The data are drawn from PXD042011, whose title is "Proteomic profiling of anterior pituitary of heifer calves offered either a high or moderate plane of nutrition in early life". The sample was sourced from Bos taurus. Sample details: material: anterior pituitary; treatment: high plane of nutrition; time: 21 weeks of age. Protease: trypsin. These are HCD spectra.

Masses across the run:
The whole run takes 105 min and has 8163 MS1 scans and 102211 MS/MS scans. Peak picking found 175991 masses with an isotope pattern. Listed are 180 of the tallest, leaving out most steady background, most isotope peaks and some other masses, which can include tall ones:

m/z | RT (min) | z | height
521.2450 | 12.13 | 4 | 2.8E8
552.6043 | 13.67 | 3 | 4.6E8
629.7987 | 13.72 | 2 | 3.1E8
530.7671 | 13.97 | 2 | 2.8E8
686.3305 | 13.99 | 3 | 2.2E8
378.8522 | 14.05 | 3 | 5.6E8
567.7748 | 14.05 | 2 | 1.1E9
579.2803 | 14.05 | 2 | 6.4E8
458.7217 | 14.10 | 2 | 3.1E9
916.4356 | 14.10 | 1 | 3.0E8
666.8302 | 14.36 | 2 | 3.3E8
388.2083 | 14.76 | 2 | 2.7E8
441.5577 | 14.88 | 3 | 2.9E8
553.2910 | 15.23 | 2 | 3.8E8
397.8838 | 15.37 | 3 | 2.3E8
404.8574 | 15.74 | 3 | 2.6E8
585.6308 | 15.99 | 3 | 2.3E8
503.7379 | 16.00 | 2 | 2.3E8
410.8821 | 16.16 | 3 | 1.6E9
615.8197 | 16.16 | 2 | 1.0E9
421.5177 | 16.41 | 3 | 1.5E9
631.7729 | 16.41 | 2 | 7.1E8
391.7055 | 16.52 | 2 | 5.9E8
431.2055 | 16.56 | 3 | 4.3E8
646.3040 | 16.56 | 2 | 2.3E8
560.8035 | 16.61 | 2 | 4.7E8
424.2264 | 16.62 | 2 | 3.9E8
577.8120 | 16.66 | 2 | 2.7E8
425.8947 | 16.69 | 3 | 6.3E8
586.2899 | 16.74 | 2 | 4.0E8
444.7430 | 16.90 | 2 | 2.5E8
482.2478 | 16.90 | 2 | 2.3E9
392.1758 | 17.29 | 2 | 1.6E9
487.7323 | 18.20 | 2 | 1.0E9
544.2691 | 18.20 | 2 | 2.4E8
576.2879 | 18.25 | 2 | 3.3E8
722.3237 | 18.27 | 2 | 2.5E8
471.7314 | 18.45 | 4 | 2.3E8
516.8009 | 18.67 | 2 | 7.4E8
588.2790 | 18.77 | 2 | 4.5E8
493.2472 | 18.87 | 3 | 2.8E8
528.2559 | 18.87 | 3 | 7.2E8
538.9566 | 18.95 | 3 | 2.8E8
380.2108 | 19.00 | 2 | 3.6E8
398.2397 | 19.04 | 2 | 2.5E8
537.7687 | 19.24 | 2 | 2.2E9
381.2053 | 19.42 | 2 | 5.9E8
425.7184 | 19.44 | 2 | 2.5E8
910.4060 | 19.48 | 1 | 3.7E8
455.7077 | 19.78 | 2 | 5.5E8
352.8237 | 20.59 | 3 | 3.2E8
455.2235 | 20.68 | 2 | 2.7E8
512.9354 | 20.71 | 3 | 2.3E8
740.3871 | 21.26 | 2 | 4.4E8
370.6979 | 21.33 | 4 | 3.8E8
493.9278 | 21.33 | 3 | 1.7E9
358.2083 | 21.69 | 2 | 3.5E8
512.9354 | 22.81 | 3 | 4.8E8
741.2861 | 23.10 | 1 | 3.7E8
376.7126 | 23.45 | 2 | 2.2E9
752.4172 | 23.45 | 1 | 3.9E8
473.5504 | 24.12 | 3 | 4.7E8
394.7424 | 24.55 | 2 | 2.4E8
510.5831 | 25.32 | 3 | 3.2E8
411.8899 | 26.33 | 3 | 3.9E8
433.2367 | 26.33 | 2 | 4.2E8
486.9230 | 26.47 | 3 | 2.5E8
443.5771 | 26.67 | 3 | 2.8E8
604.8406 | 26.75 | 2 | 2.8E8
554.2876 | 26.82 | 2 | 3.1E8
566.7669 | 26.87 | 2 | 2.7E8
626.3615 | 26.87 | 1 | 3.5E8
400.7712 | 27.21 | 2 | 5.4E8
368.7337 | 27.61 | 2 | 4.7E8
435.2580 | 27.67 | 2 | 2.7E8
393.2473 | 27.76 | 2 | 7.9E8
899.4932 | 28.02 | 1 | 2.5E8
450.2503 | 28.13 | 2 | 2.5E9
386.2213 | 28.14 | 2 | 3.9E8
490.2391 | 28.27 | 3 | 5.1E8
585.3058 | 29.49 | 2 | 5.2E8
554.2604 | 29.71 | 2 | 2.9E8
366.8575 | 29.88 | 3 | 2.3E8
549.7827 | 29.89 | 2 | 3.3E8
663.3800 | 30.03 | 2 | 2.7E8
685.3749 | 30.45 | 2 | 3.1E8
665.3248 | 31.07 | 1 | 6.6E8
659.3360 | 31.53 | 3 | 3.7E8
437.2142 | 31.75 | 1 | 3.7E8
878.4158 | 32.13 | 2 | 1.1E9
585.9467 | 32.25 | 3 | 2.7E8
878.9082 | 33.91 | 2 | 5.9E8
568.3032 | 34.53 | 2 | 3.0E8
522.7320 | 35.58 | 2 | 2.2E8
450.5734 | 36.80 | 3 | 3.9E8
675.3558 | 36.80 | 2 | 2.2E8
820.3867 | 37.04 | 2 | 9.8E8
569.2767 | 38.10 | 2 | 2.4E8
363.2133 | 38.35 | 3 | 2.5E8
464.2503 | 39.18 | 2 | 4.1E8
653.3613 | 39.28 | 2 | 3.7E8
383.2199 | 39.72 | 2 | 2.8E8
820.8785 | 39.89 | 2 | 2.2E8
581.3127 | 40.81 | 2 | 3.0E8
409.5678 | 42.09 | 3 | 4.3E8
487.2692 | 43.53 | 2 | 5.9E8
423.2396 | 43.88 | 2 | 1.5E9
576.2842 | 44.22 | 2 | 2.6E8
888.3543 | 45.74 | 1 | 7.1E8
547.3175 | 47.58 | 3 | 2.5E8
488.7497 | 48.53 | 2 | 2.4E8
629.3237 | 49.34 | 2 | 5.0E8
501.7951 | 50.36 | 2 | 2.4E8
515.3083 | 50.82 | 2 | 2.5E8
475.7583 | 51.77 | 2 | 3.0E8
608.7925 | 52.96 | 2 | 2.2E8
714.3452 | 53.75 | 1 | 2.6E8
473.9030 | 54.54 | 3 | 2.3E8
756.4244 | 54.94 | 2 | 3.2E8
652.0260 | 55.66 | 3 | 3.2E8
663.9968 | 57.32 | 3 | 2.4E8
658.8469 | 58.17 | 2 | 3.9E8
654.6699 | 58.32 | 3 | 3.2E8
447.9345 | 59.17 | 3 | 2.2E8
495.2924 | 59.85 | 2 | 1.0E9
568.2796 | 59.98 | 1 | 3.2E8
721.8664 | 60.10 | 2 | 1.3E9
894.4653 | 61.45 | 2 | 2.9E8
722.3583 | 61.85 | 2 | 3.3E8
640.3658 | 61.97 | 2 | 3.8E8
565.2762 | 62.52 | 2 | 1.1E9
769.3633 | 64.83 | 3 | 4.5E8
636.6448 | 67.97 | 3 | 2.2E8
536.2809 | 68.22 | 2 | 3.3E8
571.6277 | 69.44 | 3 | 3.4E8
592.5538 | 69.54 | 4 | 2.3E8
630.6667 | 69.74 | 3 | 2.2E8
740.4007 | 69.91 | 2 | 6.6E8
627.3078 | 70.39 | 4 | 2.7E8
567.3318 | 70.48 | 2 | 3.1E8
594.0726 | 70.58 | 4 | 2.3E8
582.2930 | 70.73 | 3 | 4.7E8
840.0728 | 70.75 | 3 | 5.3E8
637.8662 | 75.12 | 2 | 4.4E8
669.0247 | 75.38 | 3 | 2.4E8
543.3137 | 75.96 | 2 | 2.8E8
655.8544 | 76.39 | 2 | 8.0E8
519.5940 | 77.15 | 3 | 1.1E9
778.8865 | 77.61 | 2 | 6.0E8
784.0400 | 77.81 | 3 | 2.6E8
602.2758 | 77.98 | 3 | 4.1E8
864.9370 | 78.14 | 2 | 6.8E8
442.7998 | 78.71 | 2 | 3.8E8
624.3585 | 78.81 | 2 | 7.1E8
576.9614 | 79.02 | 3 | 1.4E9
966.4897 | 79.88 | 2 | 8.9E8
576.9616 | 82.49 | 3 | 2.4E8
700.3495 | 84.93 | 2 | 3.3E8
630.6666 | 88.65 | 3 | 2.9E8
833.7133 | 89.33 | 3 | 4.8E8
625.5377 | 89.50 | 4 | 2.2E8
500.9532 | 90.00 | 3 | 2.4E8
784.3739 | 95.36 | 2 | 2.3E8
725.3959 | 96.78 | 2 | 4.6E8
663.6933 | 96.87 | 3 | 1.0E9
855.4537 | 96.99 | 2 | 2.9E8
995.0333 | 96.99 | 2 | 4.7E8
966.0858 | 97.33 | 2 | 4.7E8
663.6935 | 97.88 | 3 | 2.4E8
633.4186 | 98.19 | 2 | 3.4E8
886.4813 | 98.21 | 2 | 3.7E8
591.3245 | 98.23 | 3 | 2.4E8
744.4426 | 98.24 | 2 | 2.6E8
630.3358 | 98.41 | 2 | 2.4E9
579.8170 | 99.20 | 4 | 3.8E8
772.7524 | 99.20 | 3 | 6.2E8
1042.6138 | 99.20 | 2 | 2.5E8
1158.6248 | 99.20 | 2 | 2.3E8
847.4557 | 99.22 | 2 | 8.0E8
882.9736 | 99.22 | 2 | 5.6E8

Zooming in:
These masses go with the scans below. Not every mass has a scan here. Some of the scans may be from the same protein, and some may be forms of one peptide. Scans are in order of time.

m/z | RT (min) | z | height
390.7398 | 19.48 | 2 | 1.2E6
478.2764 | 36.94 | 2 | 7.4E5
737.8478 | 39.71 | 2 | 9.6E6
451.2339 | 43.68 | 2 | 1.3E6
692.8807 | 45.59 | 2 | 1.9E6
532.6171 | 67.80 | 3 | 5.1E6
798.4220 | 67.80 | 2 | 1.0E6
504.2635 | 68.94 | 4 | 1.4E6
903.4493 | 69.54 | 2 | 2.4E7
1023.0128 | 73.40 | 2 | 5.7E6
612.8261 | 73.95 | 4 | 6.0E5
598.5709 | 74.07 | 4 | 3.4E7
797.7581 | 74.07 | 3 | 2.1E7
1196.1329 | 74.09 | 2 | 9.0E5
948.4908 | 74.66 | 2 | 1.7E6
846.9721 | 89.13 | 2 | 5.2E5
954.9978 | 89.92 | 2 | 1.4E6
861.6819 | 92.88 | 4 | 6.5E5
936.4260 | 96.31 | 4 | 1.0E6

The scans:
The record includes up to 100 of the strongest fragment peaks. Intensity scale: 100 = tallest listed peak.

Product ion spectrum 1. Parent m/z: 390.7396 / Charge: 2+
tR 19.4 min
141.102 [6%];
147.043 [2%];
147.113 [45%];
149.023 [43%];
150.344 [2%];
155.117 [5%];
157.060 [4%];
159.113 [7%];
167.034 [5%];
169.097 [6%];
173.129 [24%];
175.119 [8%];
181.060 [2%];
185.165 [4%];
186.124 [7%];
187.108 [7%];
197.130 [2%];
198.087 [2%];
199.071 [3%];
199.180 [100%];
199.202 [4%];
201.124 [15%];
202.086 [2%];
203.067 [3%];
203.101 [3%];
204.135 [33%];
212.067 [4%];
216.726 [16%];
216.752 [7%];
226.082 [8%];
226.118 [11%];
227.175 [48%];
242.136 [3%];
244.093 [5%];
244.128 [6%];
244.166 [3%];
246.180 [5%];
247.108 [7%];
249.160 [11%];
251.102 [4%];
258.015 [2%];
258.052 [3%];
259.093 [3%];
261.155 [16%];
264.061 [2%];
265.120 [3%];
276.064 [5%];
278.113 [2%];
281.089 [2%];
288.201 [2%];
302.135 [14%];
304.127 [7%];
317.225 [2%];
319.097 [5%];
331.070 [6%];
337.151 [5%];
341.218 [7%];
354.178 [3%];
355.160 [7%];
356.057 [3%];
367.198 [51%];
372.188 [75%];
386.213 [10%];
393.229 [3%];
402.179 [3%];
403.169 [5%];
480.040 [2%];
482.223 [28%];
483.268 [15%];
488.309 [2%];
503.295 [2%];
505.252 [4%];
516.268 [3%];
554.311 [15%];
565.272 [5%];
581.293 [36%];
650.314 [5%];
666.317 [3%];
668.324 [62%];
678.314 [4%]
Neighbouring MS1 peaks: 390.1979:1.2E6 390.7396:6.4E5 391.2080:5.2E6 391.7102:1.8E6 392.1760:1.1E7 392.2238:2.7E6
Interpreted peaks: 175.119 y1 +R, 386.213 y4 +PGG, 483.268 y5 +P, 242.136 y5++, 554.311 y6 +A, 227.175 b2 +IL, 199.180 a2
Leading candidate: ILAPPGGR - 40% / other - 60%
Source protein: Dihydropyrimidinase-related protein 5 (DPYSL5, A8E641), if the peptide is right

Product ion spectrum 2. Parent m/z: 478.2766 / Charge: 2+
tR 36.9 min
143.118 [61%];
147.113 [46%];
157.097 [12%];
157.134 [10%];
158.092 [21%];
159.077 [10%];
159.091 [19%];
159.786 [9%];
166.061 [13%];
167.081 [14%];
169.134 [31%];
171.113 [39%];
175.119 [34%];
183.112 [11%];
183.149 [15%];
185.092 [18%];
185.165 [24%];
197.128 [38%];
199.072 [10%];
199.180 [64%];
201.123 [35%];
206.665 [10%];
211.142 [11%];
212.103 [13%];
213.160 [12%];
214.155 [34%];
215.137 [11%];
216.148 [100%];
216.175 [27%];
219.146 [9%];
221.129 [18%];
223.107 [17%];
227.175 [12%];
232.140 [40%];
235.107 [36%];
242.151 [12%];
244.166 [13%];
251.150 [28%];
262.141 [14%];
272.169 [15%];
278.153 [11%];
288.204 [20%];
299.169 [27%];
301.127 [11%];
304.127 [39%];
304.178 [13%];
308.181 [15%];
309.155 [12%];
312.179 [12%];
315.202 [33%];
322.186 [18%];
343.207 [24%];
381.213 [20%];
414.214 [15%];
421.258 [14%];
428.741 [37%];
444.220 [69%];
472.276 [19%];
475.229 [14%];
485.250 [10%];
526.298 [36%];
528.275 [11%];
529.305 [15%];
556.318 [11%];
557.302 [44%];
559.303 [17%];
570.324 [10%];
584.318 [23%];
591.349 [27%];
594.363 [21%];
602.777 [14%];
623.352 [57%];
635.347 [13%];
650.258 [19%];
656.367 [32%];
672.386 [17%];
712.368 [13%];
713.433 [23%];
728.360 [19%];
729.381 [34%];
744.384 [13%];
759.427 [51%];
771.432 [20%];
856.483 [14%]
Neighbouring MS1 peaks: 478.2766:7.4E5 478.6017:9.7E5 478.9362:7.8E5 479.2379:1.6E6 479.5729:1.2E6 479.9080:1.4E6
Interpreted peaks: 147.113 y1 +K, 262.141 y2 +D, 472.276 y4 +PI, 559.303 y5 +S, 672.386 y6 +L, 759.427 y7 +S, 856.483 y8 +P, 428.741 y8++, 197.128 b2 +VP, 169.134 a2
Leading candidate: VPSLSPIDK - 90%
Source protein: Myosin IB (MYO1B, A0ABI0NT79)
Apparently also in the isolation window: VAIHYINPPNPAK/3 at m/z 478.60, with 171.113 b2, 315.202 y3, 421.258 b4, 526.298 y5, 584.318 b5, 623.352 y6

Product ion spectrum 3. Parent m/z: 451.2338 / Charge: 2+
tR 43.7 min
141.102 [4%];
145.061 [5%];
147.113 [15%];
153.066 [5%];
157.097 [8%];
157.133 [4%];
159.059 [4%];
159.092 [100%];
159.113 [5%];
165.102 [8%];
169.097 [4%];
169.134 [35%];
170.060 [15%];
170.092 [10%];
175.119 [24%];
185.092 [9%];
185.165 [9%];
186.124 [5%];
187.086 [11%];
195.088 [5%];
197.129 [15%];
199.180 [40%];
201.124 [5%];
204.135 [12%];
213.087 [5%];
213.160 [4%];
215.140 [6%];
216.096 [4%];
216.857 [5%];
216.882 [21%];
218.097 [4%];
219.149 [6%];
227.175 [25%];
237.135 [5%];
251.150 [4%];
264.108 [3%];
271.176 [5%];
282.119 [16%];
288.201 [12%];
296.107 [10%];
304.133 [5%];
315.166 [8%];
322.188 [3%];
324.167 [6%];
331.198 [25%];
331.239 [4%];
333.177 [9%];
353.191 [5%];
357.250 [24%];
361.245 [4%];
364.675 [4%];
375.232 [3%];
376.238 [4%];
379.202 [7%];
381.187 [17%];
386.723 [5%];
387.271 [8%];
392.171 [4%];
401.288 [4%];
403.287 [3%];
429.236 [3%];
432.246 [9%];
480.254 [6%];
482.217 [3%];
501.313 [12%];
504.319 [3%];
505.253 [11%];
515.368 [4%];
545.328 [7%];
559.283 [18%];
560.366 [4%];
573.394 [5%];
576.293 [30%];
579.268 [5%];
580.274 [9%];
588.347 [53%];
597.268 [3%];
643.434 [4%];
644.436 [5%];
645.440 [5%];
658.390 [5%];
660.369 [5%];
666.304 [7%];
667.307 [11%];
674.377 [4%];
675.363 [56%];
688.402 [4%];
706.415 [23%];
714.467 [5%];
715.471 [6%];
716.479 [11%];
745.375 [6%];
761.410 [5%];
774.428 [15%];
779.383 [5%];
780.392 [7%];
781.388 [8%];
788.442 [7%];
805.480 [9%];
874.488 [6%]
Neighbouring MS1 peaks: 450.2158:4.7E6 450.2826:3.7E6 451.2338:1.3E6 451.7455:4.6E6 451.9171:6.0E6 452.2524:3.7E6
Interpreted peaks: 147.113 y1 +K, 331.198 y3 +PS, 745.375 y6 +WPM, 157.097 b2 +GV, 364.675 y6-NH3++, 159.092 imm. W
Leading candidate: GVWPMPSK - 85% / other - 15%
Source protein: Palmitoyl-protein thioesterase ABHD10, mitochondrial (ABHD10, Q5E9H9)
Apparently also in the isolation window: NMSVHLSPC[+57.0215]FR/3 at m/z 449.88, with 175.119 y1, 322.188 y2, 482.217 y3, 579.268 y4, 666.304 y5, 779.383 y6

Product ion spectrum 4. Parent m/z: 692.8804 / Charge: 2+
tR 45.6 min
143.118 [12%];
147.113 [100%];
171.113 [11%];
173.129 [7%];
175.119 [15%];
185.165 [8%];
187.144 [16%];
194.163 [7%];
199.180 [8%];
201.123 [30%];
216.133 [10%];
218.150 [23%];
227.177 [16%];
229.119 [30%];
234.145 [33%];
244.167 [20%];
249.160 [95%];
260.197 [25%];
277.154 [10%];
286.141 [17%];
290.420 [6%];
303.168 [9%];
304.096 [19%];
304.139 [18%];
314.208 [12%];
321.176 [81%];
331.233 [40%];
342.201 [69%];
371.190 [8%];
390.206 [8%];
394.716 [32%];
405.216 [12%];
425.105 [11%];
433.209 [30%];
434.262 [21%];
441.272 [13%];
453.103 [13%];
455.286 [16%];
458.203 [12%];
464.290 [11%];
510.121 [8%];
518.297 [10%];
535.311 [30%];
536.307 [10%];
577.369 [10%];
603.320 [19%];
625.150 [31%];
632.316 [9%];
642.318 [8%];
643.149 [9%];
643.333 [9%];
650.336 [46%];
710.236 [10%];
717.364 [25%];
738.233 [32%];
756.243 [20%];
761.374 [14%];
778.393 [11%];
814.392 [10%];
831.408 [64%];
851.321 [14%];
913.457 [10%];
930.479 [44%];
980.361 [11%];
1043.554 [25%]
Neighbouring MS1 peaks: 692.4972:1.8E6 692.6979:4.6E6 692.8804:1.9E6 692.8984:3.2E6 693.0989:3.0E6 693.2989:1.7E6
Interpreted peaks: 175.119 y1 +R, 390.206 y3 +SQ, 603.320 y6 +GGV, 717.364 y7 +N, 831.408 y8 +N, 930.479 y9 +V, 1043.554 y10 +L, 229.119 b2 +ID, 342.201 b3 +I, 455.286 b4 +L, 913.457 y9-NH3, 201.123 a2, 314.208 a3, 441.272 int(DILV)
Leading candidate: IDILVNNGGVSQR - 99%
Source protein: Dehydrogenase/reductase (SDR family) member 7 (DHRS7, Q24K14)

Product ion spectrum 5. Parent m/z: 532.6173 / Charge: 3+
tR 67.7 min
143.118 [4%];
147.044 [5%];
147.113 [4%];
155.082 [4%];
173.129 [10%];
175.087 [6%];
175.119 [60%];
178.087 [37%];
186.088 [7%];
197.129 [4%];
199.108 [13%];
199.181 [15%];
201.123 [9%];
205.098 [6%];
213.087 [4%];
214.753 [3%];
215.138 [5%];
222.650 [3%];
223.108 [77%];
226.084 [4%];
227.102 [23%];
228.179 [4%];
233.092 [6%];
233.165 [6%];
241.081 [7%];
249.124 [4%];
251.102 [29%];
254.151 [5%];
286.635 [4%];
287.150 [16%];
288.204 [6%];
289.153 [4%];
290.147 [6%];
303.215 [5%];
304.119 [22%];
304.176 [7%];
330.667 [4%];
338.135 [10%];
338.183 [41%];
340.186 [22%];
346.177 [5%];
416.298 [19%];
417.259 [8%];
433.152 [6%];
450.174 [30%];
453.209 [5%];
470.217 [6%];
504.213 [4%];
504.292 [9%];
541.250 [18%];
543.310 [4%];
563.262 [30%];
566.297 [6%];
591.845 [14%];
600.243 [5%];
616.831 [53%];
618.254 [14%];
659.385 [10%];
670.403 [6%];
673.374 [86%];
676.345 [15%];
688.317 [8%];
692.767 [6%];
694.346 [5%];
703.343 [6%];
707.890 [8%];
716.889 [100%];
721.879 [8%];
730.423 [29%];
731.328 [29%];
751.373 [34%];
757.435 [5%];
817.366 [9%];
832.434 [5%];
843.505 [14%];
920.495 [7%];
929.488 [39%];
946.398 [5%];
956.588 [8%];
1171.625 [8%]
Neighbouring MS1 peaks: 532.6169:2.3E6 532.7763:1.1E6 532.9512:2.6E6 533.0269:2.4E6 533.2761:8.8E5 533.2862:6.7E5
Interpreted peaks: 175.119 y1 +R, 290.147 y2 +D, 450.174 y3 +C[+57.0215], 563.262 y4 +L, 676.345 y5 +L, 832.434 y7 +GV, 929.488 y8 +P, 616.831 y10++ +FR, 673.374 y11++ +I, 716.889 y12++ +S, 251.102 b2 +YS, 920.495 b8, 433.152 y3-NH3, 707.890 y12-H2O++, 233.092 b2-H2O, 346.177 b3-H2O, 223.108 a2, 155.082 int(PG), 173.129 int(SI-CO), 201.123 int(SI), 254.151 int(PGV), 304.176 int(FR), 417.259 int(IFR), 504.292 int(SIFR)
Leading candidate: YSIFRPGVLLC[+57.0215]DR - 99%
Source protein: Protein HTATIP2 (HTATIP2, A0AAA9SZM8)
Apparently also in the isolation window: GGHFAAFEEPELLAQDIRK/4 at m/z 532.78, with 147.113 y1, 303.215 y2, 416.298 y3, 470.217 b5, 541.250 b6, 659.385 y5, 688.317 b7, 730.423 y6, 817.366 b8, 843.505 y7, 956.588 y8

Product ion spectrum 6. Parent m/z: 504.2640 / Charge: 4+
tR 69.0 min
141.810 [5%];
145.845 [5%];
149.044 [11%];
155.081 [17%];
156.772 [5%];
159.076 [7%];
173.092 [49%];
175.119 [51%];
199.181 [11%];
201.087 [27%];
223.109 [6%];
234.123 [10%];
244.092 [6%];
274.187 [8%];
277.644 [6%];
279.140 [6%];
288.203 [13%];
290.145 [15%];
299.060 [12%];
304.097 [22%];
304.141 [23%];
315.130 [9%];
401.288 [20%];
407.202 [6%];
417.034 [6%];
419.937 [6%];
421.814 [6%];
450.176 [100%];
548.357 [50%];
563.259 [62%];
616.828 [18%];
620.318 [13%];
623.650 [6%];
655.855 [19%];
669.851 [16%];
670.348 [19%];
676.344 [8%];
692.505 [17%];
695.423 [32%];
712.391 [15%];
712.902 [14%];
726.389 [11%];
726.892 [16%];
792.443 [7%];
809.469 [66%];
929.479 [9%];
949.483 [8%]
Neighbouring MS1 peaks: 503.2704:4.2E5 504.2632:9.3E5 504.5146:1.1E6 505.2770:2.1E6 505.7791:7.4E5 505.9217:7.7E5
Relative to scan 5, the neutral mass is about 418.20 Da heavier. The peaks in common include that scan's y1, y2, y3, y4, y5, y8 and y10++.
Interpreted peaks: 175.119 y1 +R, 290.145 y2 +D, 450.176 y3 +C[+57.0215], 563.259 y4 +L, 676.344 y5 +L, 929.479 y8 +PGV, 616.828 y10++ +FR, 620.318 b10++, 669.851 b11++ +V, 726.389 b12++ +L, 407.202 int(RYS), 670.348 b11++ isotope, 726.892 b12++ isotope
Leading candidate: FDRYSIFRPGVLLC[+57.0215]DR - 99%
Source protein: Protein HTATIP2 (HTATIP2, A0AAA9SZM8)

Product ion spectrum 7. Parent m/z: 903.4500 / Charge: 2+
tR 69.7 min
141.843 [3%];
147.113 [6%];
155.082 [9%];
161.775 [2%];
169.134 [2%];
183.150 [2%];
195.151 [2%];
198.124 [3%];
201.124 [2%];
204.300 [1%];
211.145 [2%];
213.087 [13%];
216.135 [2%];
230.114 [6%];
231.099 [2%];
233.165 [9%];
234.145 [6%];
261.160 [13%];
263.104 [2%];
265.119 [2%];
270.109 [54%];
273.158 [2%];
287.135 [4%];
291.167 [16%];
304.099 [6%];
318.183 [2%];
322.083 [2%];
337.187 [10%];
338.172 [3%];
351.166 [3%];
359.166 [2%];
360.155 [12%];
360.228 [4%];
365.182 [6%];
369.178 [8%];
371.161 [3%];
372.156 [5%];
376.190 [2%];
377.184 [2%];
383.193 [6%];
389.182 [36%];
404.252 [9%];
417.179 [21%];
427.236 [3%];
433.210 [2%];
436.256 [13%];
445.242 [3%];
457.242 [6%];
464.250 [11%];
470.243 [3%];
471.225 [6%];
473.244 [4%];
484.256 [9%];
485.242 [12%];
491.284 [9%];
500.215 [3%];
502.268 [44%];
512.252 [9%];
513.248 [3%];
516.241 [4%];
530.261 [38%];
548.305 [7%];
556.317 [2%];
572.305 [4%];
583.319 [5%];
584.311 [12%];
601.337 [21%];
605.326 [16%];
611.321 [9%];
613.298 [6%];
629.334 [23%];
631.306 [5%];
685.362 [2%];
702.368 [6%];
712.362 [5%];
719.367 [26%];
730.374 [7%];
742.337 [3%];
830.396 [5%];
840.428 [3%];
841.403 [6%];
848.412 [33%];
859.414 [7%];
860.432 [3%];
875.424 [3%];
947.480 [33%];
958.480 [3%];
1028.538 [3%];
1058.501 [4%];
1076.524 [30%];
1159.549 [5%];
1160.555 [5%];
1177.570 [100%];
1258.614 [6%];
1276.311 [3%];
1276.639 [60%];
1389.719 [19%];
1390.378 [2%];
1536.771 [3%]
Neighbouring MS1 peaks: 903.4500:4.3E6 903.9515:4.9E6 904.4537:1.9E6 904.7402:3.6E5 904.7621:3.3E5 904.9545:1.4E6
Interpreted peaks: 147.113 y1 +K, 234.145 y2 +S, 291.167 y3 +G, 404.252 y4 +L, 491.284 y5 +S, 548.305 y6 +G, 605.326 y7 +G, 719.367 y8 +N, 848.412 y9 +E, 947.480 y10 +V, 1076.524 y11 +E, 1177.570 y12 +T, 1276.639 y13 +V, 1389.719 y14 +L, 155.082 b2 +GP, 270.109 b3 +D, 417.179 b4 +F, 530.261 b5 +L, 629.334 b6 +V, 730.374 b7 +T, 859.414 b8 +E, 958.480 b9 +V, 216.135 y2-H2O, 273.158 y3-H2O, 830.396 y9-H2O, 1159.549 y12-H2O, 1160.555 y12-NH3, 512.252 b5-H2O, 611.321 b6-H2O, 712.362 b7-H2O, 841.403 b8-H2O, 389.182 a4, 502.268 a5, 601.337 a6, 201.124 int(VT), 213.087 int(PD), 231.099 int(TE), 233.165 int(FL-CO), 261.160 int(FL), 263.104 int(DF), 360.155 int(PDF), 360.228 int(FLV), 376.190 int(DFL), 473.244 int(PDFL), 572.305 int(PDFLV)
Leading candidate: GPDFLVTEVENGGSLGSK - 99%
Source protein: Pyruvate kinase (PKM2, Q3ZC87)

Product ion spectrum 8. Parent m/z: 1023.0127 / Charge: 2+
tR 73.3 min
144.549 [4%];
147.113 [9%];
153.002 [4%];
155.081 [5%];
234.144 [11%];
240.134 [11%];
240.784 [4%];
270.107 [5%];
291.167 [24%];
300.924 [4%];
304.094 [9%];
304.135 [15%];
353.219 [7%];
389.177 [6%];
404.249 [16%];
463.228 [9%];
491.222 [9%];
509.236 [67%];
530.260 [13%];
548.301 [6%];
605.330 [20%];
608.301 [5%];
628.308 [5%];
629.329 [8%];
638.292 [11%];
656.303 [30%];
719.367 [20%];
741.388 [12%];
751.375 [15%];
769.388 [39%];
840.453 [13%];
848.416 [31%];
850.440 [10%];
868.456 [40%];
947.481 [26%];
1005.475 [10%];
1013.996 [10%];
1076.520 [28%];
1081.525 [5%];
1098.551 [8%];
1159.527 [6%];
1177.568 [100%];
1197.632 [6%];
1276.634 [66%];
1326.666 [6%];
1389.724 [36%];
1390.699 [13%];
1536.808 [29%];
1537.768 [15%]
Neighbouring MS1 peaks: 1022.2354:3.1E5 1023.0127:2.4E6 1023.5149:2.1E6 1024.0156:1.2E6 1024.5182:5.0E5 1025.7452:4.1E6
Against scan 7, the neutral mass is about 239.13 Da heavier. The peaks in common include scan 7's y7, y8, y9, y10, y11, y12, y13 and y14. Shifted by that mass: scan 7's b3 to 509.236 (b5 here), b4 to 656.303 (b6 here), b5 to 769.388 (b7 here), b6 to 868.456 (b8 here), b8 to 1098.551 (b10 here).
Interpreted peaks: 147.113 y1 +K, 234.144 y2 +S, 291.167 y3 +G, 404.249 y4 +L, 548.301 y6 +GS, 605.330 y7 +G, 719.367 y8 +N, 848.416 y9 +E, 947.481 y10 +V, 1076.520 y11 +E, 1177.568 y12 +T, 1276.634 y13 +V, 1389.724 y14 +L, 1536.808 y15 +F, 240.134 b2 +[-17.0265]-QK, 509.236 b5 +GPD, 656.303 b6 +F, 769.388 b7 +L, 868.456 b8 +V, 1098.551 b10 +TE, 1326.666 b12 +VE, 491.222 b5-H2O, 638.292 b6-H2O, 751.375 b7-H2O, 850.440 b8-H2O, 1081.525 b10-NH3, 628.308 a6, 741.388 a7, 1013.996 parent-H2O++, 155.081 int(GP), 270.107 int(GPD)
Leading candidate: [-17.0265]-QKGPDFLVTEVENGGSLGSK - 99%
Source protein: Pyruvate kinase (PKM2, Q3ZC87)

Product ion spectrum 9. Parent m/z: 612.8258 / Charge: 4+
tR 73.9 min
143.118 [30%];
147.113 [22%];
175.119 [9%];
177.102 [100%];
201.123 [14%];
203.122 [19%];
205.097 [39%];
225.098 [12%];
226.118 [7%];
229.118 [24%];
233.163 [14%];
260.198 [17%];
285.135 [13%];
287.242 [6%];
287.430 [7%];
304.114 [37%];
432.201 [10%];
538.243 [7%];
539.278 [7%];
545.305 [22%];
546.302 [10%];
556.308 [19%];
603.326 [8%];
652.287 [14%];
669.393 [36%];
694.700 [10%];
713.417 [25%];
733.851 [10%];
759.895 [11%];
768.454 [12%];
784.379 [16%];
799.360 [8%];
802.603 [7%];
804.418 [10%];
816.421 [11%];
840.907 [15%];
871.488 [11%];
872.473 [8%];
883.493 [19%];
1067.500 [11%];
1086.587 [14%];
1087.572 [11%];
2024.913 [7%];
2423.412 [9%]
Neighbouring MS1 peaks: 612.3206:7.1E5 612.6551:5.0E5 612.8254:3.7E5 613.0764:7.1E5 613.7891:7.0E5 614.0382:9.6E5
Interpreted peaks: 175.119 y1 +R, 1067.500 y10, 733.851 y13++ +GWR, 784.379 y14++ +T, 840.907 y15++ +L, 556.308 b5, 669.393 b6 +I, 768.454 b7 +V, 226.118 b2-NH3, 539.278 b5-NH3
Leading candidate: [+57.0215]-KGDVVIVLTGWRPGSGFTNTMR - 25% / K[+57.0215]GDVVIVLTGWRPGSGFTNTMR - 10% / other - 65%
The site of the modification is ambiguous.
Source protein: Pyruvate kinase (PKM2, Q3ZC87), if the peptide is right

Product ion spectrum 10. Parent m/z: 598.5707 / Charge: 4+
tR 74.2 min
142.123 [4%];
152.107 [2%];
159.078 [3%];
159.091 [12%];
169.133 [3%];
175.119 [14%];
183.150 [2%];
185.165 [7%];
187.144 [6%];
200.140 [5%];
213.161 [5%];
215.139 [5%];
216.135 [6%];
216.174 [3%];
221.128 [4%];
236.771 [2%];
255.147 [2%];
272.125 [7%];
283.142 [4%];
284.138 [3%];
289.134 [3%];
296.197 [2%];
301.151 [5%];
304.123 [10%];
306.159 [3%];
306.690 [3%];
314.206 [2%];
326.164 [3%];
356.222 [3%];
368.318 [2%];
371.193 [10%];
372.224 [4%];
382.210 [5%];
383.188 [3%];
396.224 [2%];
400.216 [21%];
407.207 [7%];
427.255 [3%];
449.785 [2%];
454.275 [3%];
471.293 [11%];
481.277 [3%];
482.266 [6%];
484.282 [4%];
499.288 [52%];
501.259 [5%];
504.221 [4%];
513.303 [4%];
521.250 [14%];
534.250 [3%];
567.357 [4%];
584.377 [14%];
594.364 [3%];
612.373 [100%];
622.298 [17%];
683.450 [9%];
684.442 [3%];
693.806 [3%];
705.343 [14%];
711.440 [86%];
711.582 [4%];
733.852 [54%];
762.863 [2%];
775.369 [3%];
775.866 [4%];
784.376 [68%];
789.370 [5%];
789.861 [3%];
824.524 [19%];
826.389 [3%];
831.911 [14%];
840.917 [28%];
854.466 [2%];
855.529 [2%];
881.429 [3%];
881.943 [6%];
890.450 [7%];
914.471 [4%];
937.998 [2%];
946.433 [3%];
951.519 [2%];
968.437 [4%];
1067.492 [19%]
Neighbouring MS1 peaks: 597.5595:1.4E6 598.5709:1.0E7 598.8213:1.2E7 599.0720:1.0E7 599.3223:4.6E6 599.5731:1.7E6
Interpreted peaks: 175.119 y1 +R, 306.159 y2 +M, 407.207 y3 +T, 521.250 y4 +N, 622.298 y5 +T, 826.389 y7 +GF, 1067.492 y10 +PGS, 534.250 y10++, 705.343 y12++ +WR, 733.852 y13++ +G, 784.376 y14++ +T, 840.917 y15++ +L, 890.450 y16++ +V, 301.151 b3 +KGD, 400.216 b4 +V, 499.288 b5 +V, 612.373 b6 +I, 306.690 b6++, 711.440 b7 +V, 356.222 b7++, 824.524 b8 +L, 289.134 y2-NH3, 504.221 y4-NH3, 775.369 y14-H2O++, 775.866 y14-NH3++, 831.911 y15-H2O++, 881.943 y16-NH3++, 937.998 y17-H2O++, 283.142 b3-H2O, 382.210 b4-H2O, 383.188 b4-NH3, 481.277 b5-H2O, 482.266 b5-NH3, 594.364 b6-H2O, 372.224 a4, 471.293 a5, 584.377 a6, 683.450 a7, 159.078 int(TG), 185.165 int(VI-CO), 187.144 int(LT-CO), 213.161 int(VI), 215.139 int(LT), 272.125 int(GDV), 296.197 int(VLT-H2O), 314.206 int(VLT), 371.193 int(GDVV), 427.255 int(DVVI), 501.259 int(TGWR), 159.091 imm. W
Leading candidate: KGDVVIVLTGWRPGSGFTNTMR - 99%
Source protein: Pyruvate kinase (PKM2, Q3ZC87)

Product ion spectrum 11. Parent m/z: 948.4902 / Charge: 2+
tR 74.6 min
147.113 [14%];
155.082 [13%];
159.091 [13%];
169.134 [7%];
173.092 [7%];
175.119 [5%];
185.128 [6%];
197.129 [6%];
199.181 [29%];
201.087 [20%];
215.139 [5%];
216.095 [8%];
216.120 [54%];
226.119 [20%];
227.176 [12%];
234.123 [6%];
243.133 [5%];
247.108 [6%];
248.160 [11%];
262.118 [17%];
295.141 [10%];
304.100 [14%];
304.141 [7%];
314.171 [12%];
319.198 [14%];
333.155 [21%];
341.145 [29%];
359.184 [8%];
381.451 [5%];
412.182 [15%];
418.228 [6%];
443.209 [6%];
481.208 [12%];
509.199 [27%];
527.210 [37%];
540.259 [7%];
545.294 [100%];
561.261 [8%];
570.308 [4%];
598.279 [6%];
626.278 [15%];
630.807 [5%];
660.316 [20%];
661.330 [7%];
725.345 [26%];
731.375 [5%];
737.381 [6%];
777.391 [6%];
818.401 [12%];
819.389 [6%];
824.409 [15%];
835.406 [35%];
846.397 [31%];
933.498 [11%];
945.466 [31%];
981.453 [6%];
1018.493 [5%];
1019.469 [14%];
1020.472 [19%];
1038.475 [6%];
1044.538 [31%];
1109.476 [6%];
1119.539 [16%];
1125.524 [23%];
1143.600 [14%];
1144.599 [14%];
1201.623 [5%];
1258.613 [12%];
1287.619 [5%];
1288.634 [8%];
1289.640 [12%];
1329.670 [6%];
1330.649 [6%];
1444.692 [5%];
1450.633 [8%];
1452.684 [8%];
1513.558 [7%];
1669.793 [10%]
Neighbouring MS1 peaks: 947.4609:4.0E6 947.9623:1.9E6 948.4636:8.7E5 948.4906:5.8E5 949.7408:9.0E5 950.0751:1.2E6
Interpreted peaks: 147.113 y1 +K, 248.160 y2 +T, 319.198 y3 +A, 545.294 y5 +PE, 660.316 y6 +D, 846.397 y7 +W, 945.466 y8 +V, 1044.538 y9 +V, 1143.600 y10 +V, 1258.613 y11 +D, 1329.670 y12 +A, 1444.692 y13 +D, 1669.793 y16 +PGA, 835.406 y16++, 227.176 b2 +II, 933.498 b10-H2O, 199.181 a2, 226.119 int(PGA), 314.171 int(DVV), 341.145 int(PGAD), 412.182 int(PGADA), 527.210 int(PGADAD), 159.091 imm. W, 1144.599 y10 isotope
Leading candidate: IIPGADADVVVWDPEATK - 99%
Source protein: Dihydropyrimidinase-related protein 5 (DPYSL5, A8E641)

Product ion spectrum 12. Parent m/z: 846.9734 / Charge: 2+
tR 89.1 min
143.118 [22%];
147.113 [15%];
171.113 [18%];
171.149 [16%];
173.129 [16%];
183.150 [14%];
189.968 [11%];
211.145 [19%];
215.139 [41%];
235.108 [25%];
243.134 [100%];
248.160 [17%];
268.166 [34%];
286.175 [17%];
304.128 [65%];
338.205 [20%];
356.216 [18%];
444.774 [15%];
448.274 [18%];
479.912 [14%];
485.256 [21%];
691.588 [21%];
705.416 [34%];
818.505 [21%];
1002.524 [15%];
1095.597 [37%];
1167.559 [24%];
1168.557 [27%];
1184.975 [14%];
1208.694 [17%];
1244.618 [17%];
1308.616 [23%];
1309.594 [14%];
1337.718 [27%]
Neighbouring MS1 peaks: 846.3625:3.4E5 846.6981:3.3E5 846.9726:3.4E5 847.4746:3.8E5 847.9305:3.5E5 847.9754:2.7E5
Interpreted peaks: 147.113 y1 +K, 248.160 y2 +T, 448.274 y4 +SL, 705.416 y7 +GTV, 818.505 y8 +L, 1095.597 y10 +NY, 1208.694 y11 +L, 1337.718 y12 +E, 243.134 b2 +EL, 356.216 b3 +I, 485.256 b4 +E, 338.205 b3-H2O, 215.139 a2, 143.118 int(LG-CO), 171.113 int(LG)
Leading candidate: ELIELNYLGTVSLTK - 99%
Source protein: Dehydrogenase/reductase (SDR family) member 7 (DHRS7, Q24K14)

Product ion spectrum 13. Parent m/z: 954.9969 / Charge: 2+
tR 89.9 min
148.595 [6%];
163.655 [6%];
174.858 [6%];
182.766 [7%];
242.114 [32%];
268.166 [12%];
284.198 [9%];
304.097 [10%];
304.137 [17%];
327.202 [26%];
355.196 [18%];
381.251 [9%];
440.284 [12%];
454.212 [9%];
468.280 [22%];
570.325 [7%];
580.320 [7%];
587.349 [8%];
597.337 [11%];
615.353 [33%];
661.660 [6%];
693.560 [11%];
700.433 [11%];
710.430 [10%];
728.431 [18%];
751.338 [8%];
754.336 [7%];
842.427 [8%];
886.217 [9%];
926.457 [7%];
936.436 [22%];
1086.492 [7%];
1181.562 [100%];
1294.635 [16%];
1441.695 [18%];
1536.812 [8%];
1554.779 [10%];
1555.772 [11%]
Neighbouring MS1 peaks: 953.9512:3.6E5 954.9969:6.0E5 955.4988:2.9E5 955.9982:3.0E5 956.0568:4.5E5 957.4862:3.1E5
Interpreted peaks: 751.338 y7, 1181.562 y11, 1294.635 y12 +I, 1441.695 y13 +F, 1554.779 y14 +I, 242.114 b3 +SPG, 355.196 b4 +I, 468.280 b5 +I, 615.353 b6 +F, 728.431 b7 +I, 1536.812 y14-H2O, 597.337 b6-H2O, 710.430 b7-H2O, 327.202 a4, 440.284 a5, 587.349 a6, 700.433 a7, 268.166 int(PGI), 284.198 int(GII), 381.251 int(PGII), 1555.772 y14 isotope
Leading candidate: SPGIIFIPGYISNMNGTK - 90%
Source protein: Palmitoyl-protein thioesterase ABHD10, mitochondrial (ABHD10, Q5E9H9)

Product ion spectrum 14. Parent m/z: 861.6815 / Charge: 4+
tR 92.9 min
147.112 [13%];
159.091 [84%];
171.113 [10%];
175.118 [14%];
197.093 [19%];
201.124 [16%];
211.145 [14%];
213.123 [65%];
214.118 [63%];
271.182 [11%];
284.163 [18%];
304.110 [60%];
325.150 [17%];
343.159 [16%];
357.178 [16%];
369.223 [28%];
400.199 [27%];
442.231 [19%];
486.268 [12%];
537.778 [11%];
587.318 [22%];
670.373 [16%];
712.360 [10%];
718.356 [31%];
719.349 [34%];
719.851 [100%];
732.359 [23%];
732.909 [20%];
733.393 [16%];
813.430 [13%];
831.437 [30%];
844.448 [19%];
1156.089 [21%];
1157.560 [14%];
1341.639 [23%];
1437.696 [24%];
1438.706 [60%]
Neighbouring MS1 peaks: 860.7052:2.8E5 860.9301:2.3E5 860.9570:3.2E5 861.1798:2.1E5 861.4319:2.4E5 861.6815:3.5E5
Interpreted peaks: 147.112 y1 +K, 486.268 y4 +TTH, 587.318 y5 +T, 718.356 y6 +M, 831.437 y7 +I, 1156.089 y20++, 214.118 b2 +VN, 400.199 b3 +W, 813.430 y7-H2O, 197.093 b2-NH3, 357.178 int(PTTG), 159.091 imm. W
Leading candidate: VNWPGTEFSLPTTGVLYKEDNYVIMTTTHK picked at isotope +2 - 90%
Source protein: Endoplasmic reticulum lectin (ERLEC1, A0AAA9SSZ3)

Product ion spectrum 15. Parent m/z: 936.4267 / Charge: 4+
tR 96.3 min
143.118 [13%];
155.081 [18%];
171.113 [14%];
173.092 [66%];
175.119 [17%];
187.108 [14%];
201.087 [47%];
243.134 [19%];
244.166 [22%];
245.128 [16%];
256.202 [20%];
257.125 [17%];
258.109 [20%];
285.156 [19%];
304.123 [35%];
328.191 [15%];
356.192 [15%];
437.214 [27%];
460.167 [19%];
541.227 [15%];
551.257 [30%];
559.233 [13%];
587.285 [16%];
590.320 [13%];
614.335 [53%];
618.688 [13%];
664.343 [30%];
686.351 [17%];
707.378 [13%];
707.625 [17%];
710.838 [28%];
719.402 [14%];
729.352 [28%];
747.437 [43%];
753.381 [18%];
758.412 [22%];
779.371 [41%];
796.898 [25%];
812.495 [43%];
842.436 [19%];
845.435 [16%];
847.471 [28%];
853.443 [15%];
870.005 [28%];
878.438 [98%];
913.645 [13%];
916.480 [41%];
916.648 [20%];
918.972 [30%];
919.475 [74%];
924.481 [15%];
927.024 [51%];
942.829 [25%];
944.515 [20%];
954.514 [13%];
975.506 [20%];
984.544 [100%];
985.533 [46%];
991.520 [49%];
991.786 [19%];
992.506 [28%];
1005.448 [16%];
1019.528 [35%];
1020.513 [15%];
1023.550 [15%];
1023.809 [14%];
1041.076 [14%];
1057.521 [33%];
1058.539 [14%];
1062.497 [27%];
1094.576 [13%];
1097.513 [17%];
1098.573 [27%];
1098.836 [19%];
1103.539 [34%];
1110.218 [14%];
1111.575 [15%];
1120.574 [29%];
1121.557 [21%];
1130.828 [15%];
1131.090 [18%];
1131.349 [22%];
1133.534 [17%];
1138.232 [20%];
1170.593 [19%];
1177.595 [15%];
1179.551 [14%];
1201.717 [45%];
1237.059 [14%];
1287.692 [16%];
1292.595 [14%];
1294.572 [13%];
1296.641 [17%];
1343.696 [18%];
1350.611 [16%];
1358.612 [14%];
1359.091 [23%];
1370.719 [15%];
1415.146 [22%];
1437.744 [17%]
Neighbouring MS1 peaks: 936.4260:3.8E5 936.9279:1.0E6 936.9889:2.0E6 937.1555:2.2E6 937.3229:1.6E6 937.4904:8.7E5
Interpreted peaks: 175.119 y1 +R, 847.471 y7, 1019.528 y9 +GD, 753.381 y14++, 796.898 y15++ +S, 853.443 y16++ +L, 918.972 y17++ +M, 975.506 y18++ +I, 1179.551 y19++ +C[+305.0682], 1237.059 y20++ +D, 1358.612 y23++ +DGA, 1415.146 y24++ +L, 1133.534 y30+++, 201.087 b2 +AE, 258.109 b3 +G, 460.167 b5 +SD, 559.233 b6 +V, 1292.595 y22-NH3++, 541.227 b6-H2O, 173.092 a2
Leading candidate: AEGSDVANAVLDGADC[+305.0682]IMLSGETAKGDYPLEAVR - 90%
Source protein: Pyruvate kinase (PKM2, Q3ZC87)

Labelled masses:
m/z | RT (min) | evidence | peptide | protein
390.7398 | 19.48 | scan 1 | ILAPPGGR (only a guess) | DPYSL5, if the peptide is right
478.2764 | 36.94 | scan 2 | VPSLSPIDK | MYO1B
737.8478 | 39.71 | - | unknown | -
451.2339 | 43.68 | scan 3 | GVWPMPSK | ABHD10
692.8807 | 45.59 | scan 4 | IDILVNNGGVSQR | DHRS7
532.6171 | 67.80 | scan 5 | YSIFRPGVLLC[+57.0215]DR | HTATIP2
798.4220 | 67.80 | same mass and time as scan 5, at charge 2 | YSIFRPGVLLC[+57.0215]DR | HTATIP2
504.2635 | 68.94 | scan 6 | FDRYSIFRPGVLLC[+57.0215]DR | HTATIP2
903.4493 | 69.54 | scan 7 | GPDFLVTEVENGGSLGSK | PKM2
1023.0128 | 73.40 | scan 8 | [-17.0265]-QKGPDFLVTEVENGGSLGSK | PKM2
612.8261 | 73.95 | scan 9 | [+57.0215]-KGDVVIVLTGWRPGSGFTNTMR (only a guess) | PKM2, if the peptide is right
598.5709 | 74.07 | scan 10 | KGDVVIVLTGWRPGSGFTNTMR | PKM2
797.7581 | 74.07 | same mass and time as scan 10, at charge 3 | KGDVVIVLTGWRPGSGFTNTMR | PKM2
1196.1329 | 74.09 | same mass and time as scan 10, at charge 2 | KGDVVIVLTGWRPGSGFTNTMR | PKM2
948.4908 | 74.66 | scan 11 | IIPGADADVVVWDPEATK | DPYSL5
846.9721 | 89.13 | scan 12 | ELIELNYLGTVSLTK | DHRS7
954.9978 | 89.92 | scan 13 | SPGIIFIPGYISNMNGTK | ABHD10
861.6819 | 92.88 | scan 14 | VNWPGTEFSLPTTGVLYKEDNYVIMTTTHK picked at isotope +2 | ERLEC1
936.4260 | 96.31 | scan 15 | AEGSDVANAVLDGADC[+305.0682]IMLSGETAKGDYPLEAVR | PKM2

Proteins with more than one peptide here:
- Scans 3 and 13: 2 peptides of Palmitoyl-protein thioesterase ABHD10, mitochondrial (ABHD10, Q5E9H9). These scans cover residues 75-92 and 201-208 of its 306 residues.
- Scans 4 and 12: 2 peptides of Dehydrogenase/reductase (SDR family) member 7 (DHRS7, Q24K14). These scans cover residues 132-144 and 157-171 of its 339 residues.
- Scans 5 and 6: 2 peptides of Protein HTATIP2 (HTATIP2, A0AAA9SZM8). These scans cover residues 232-247 of its 315 residues.
- Scans 7, 8, 10 and 15: 4 peptides of Pyruvate kinase (PKM2, Q3ZC87). These scans cover residues 221-240, 377-410 and 539-560 of its 565 residues. Scan 9 may belong here too.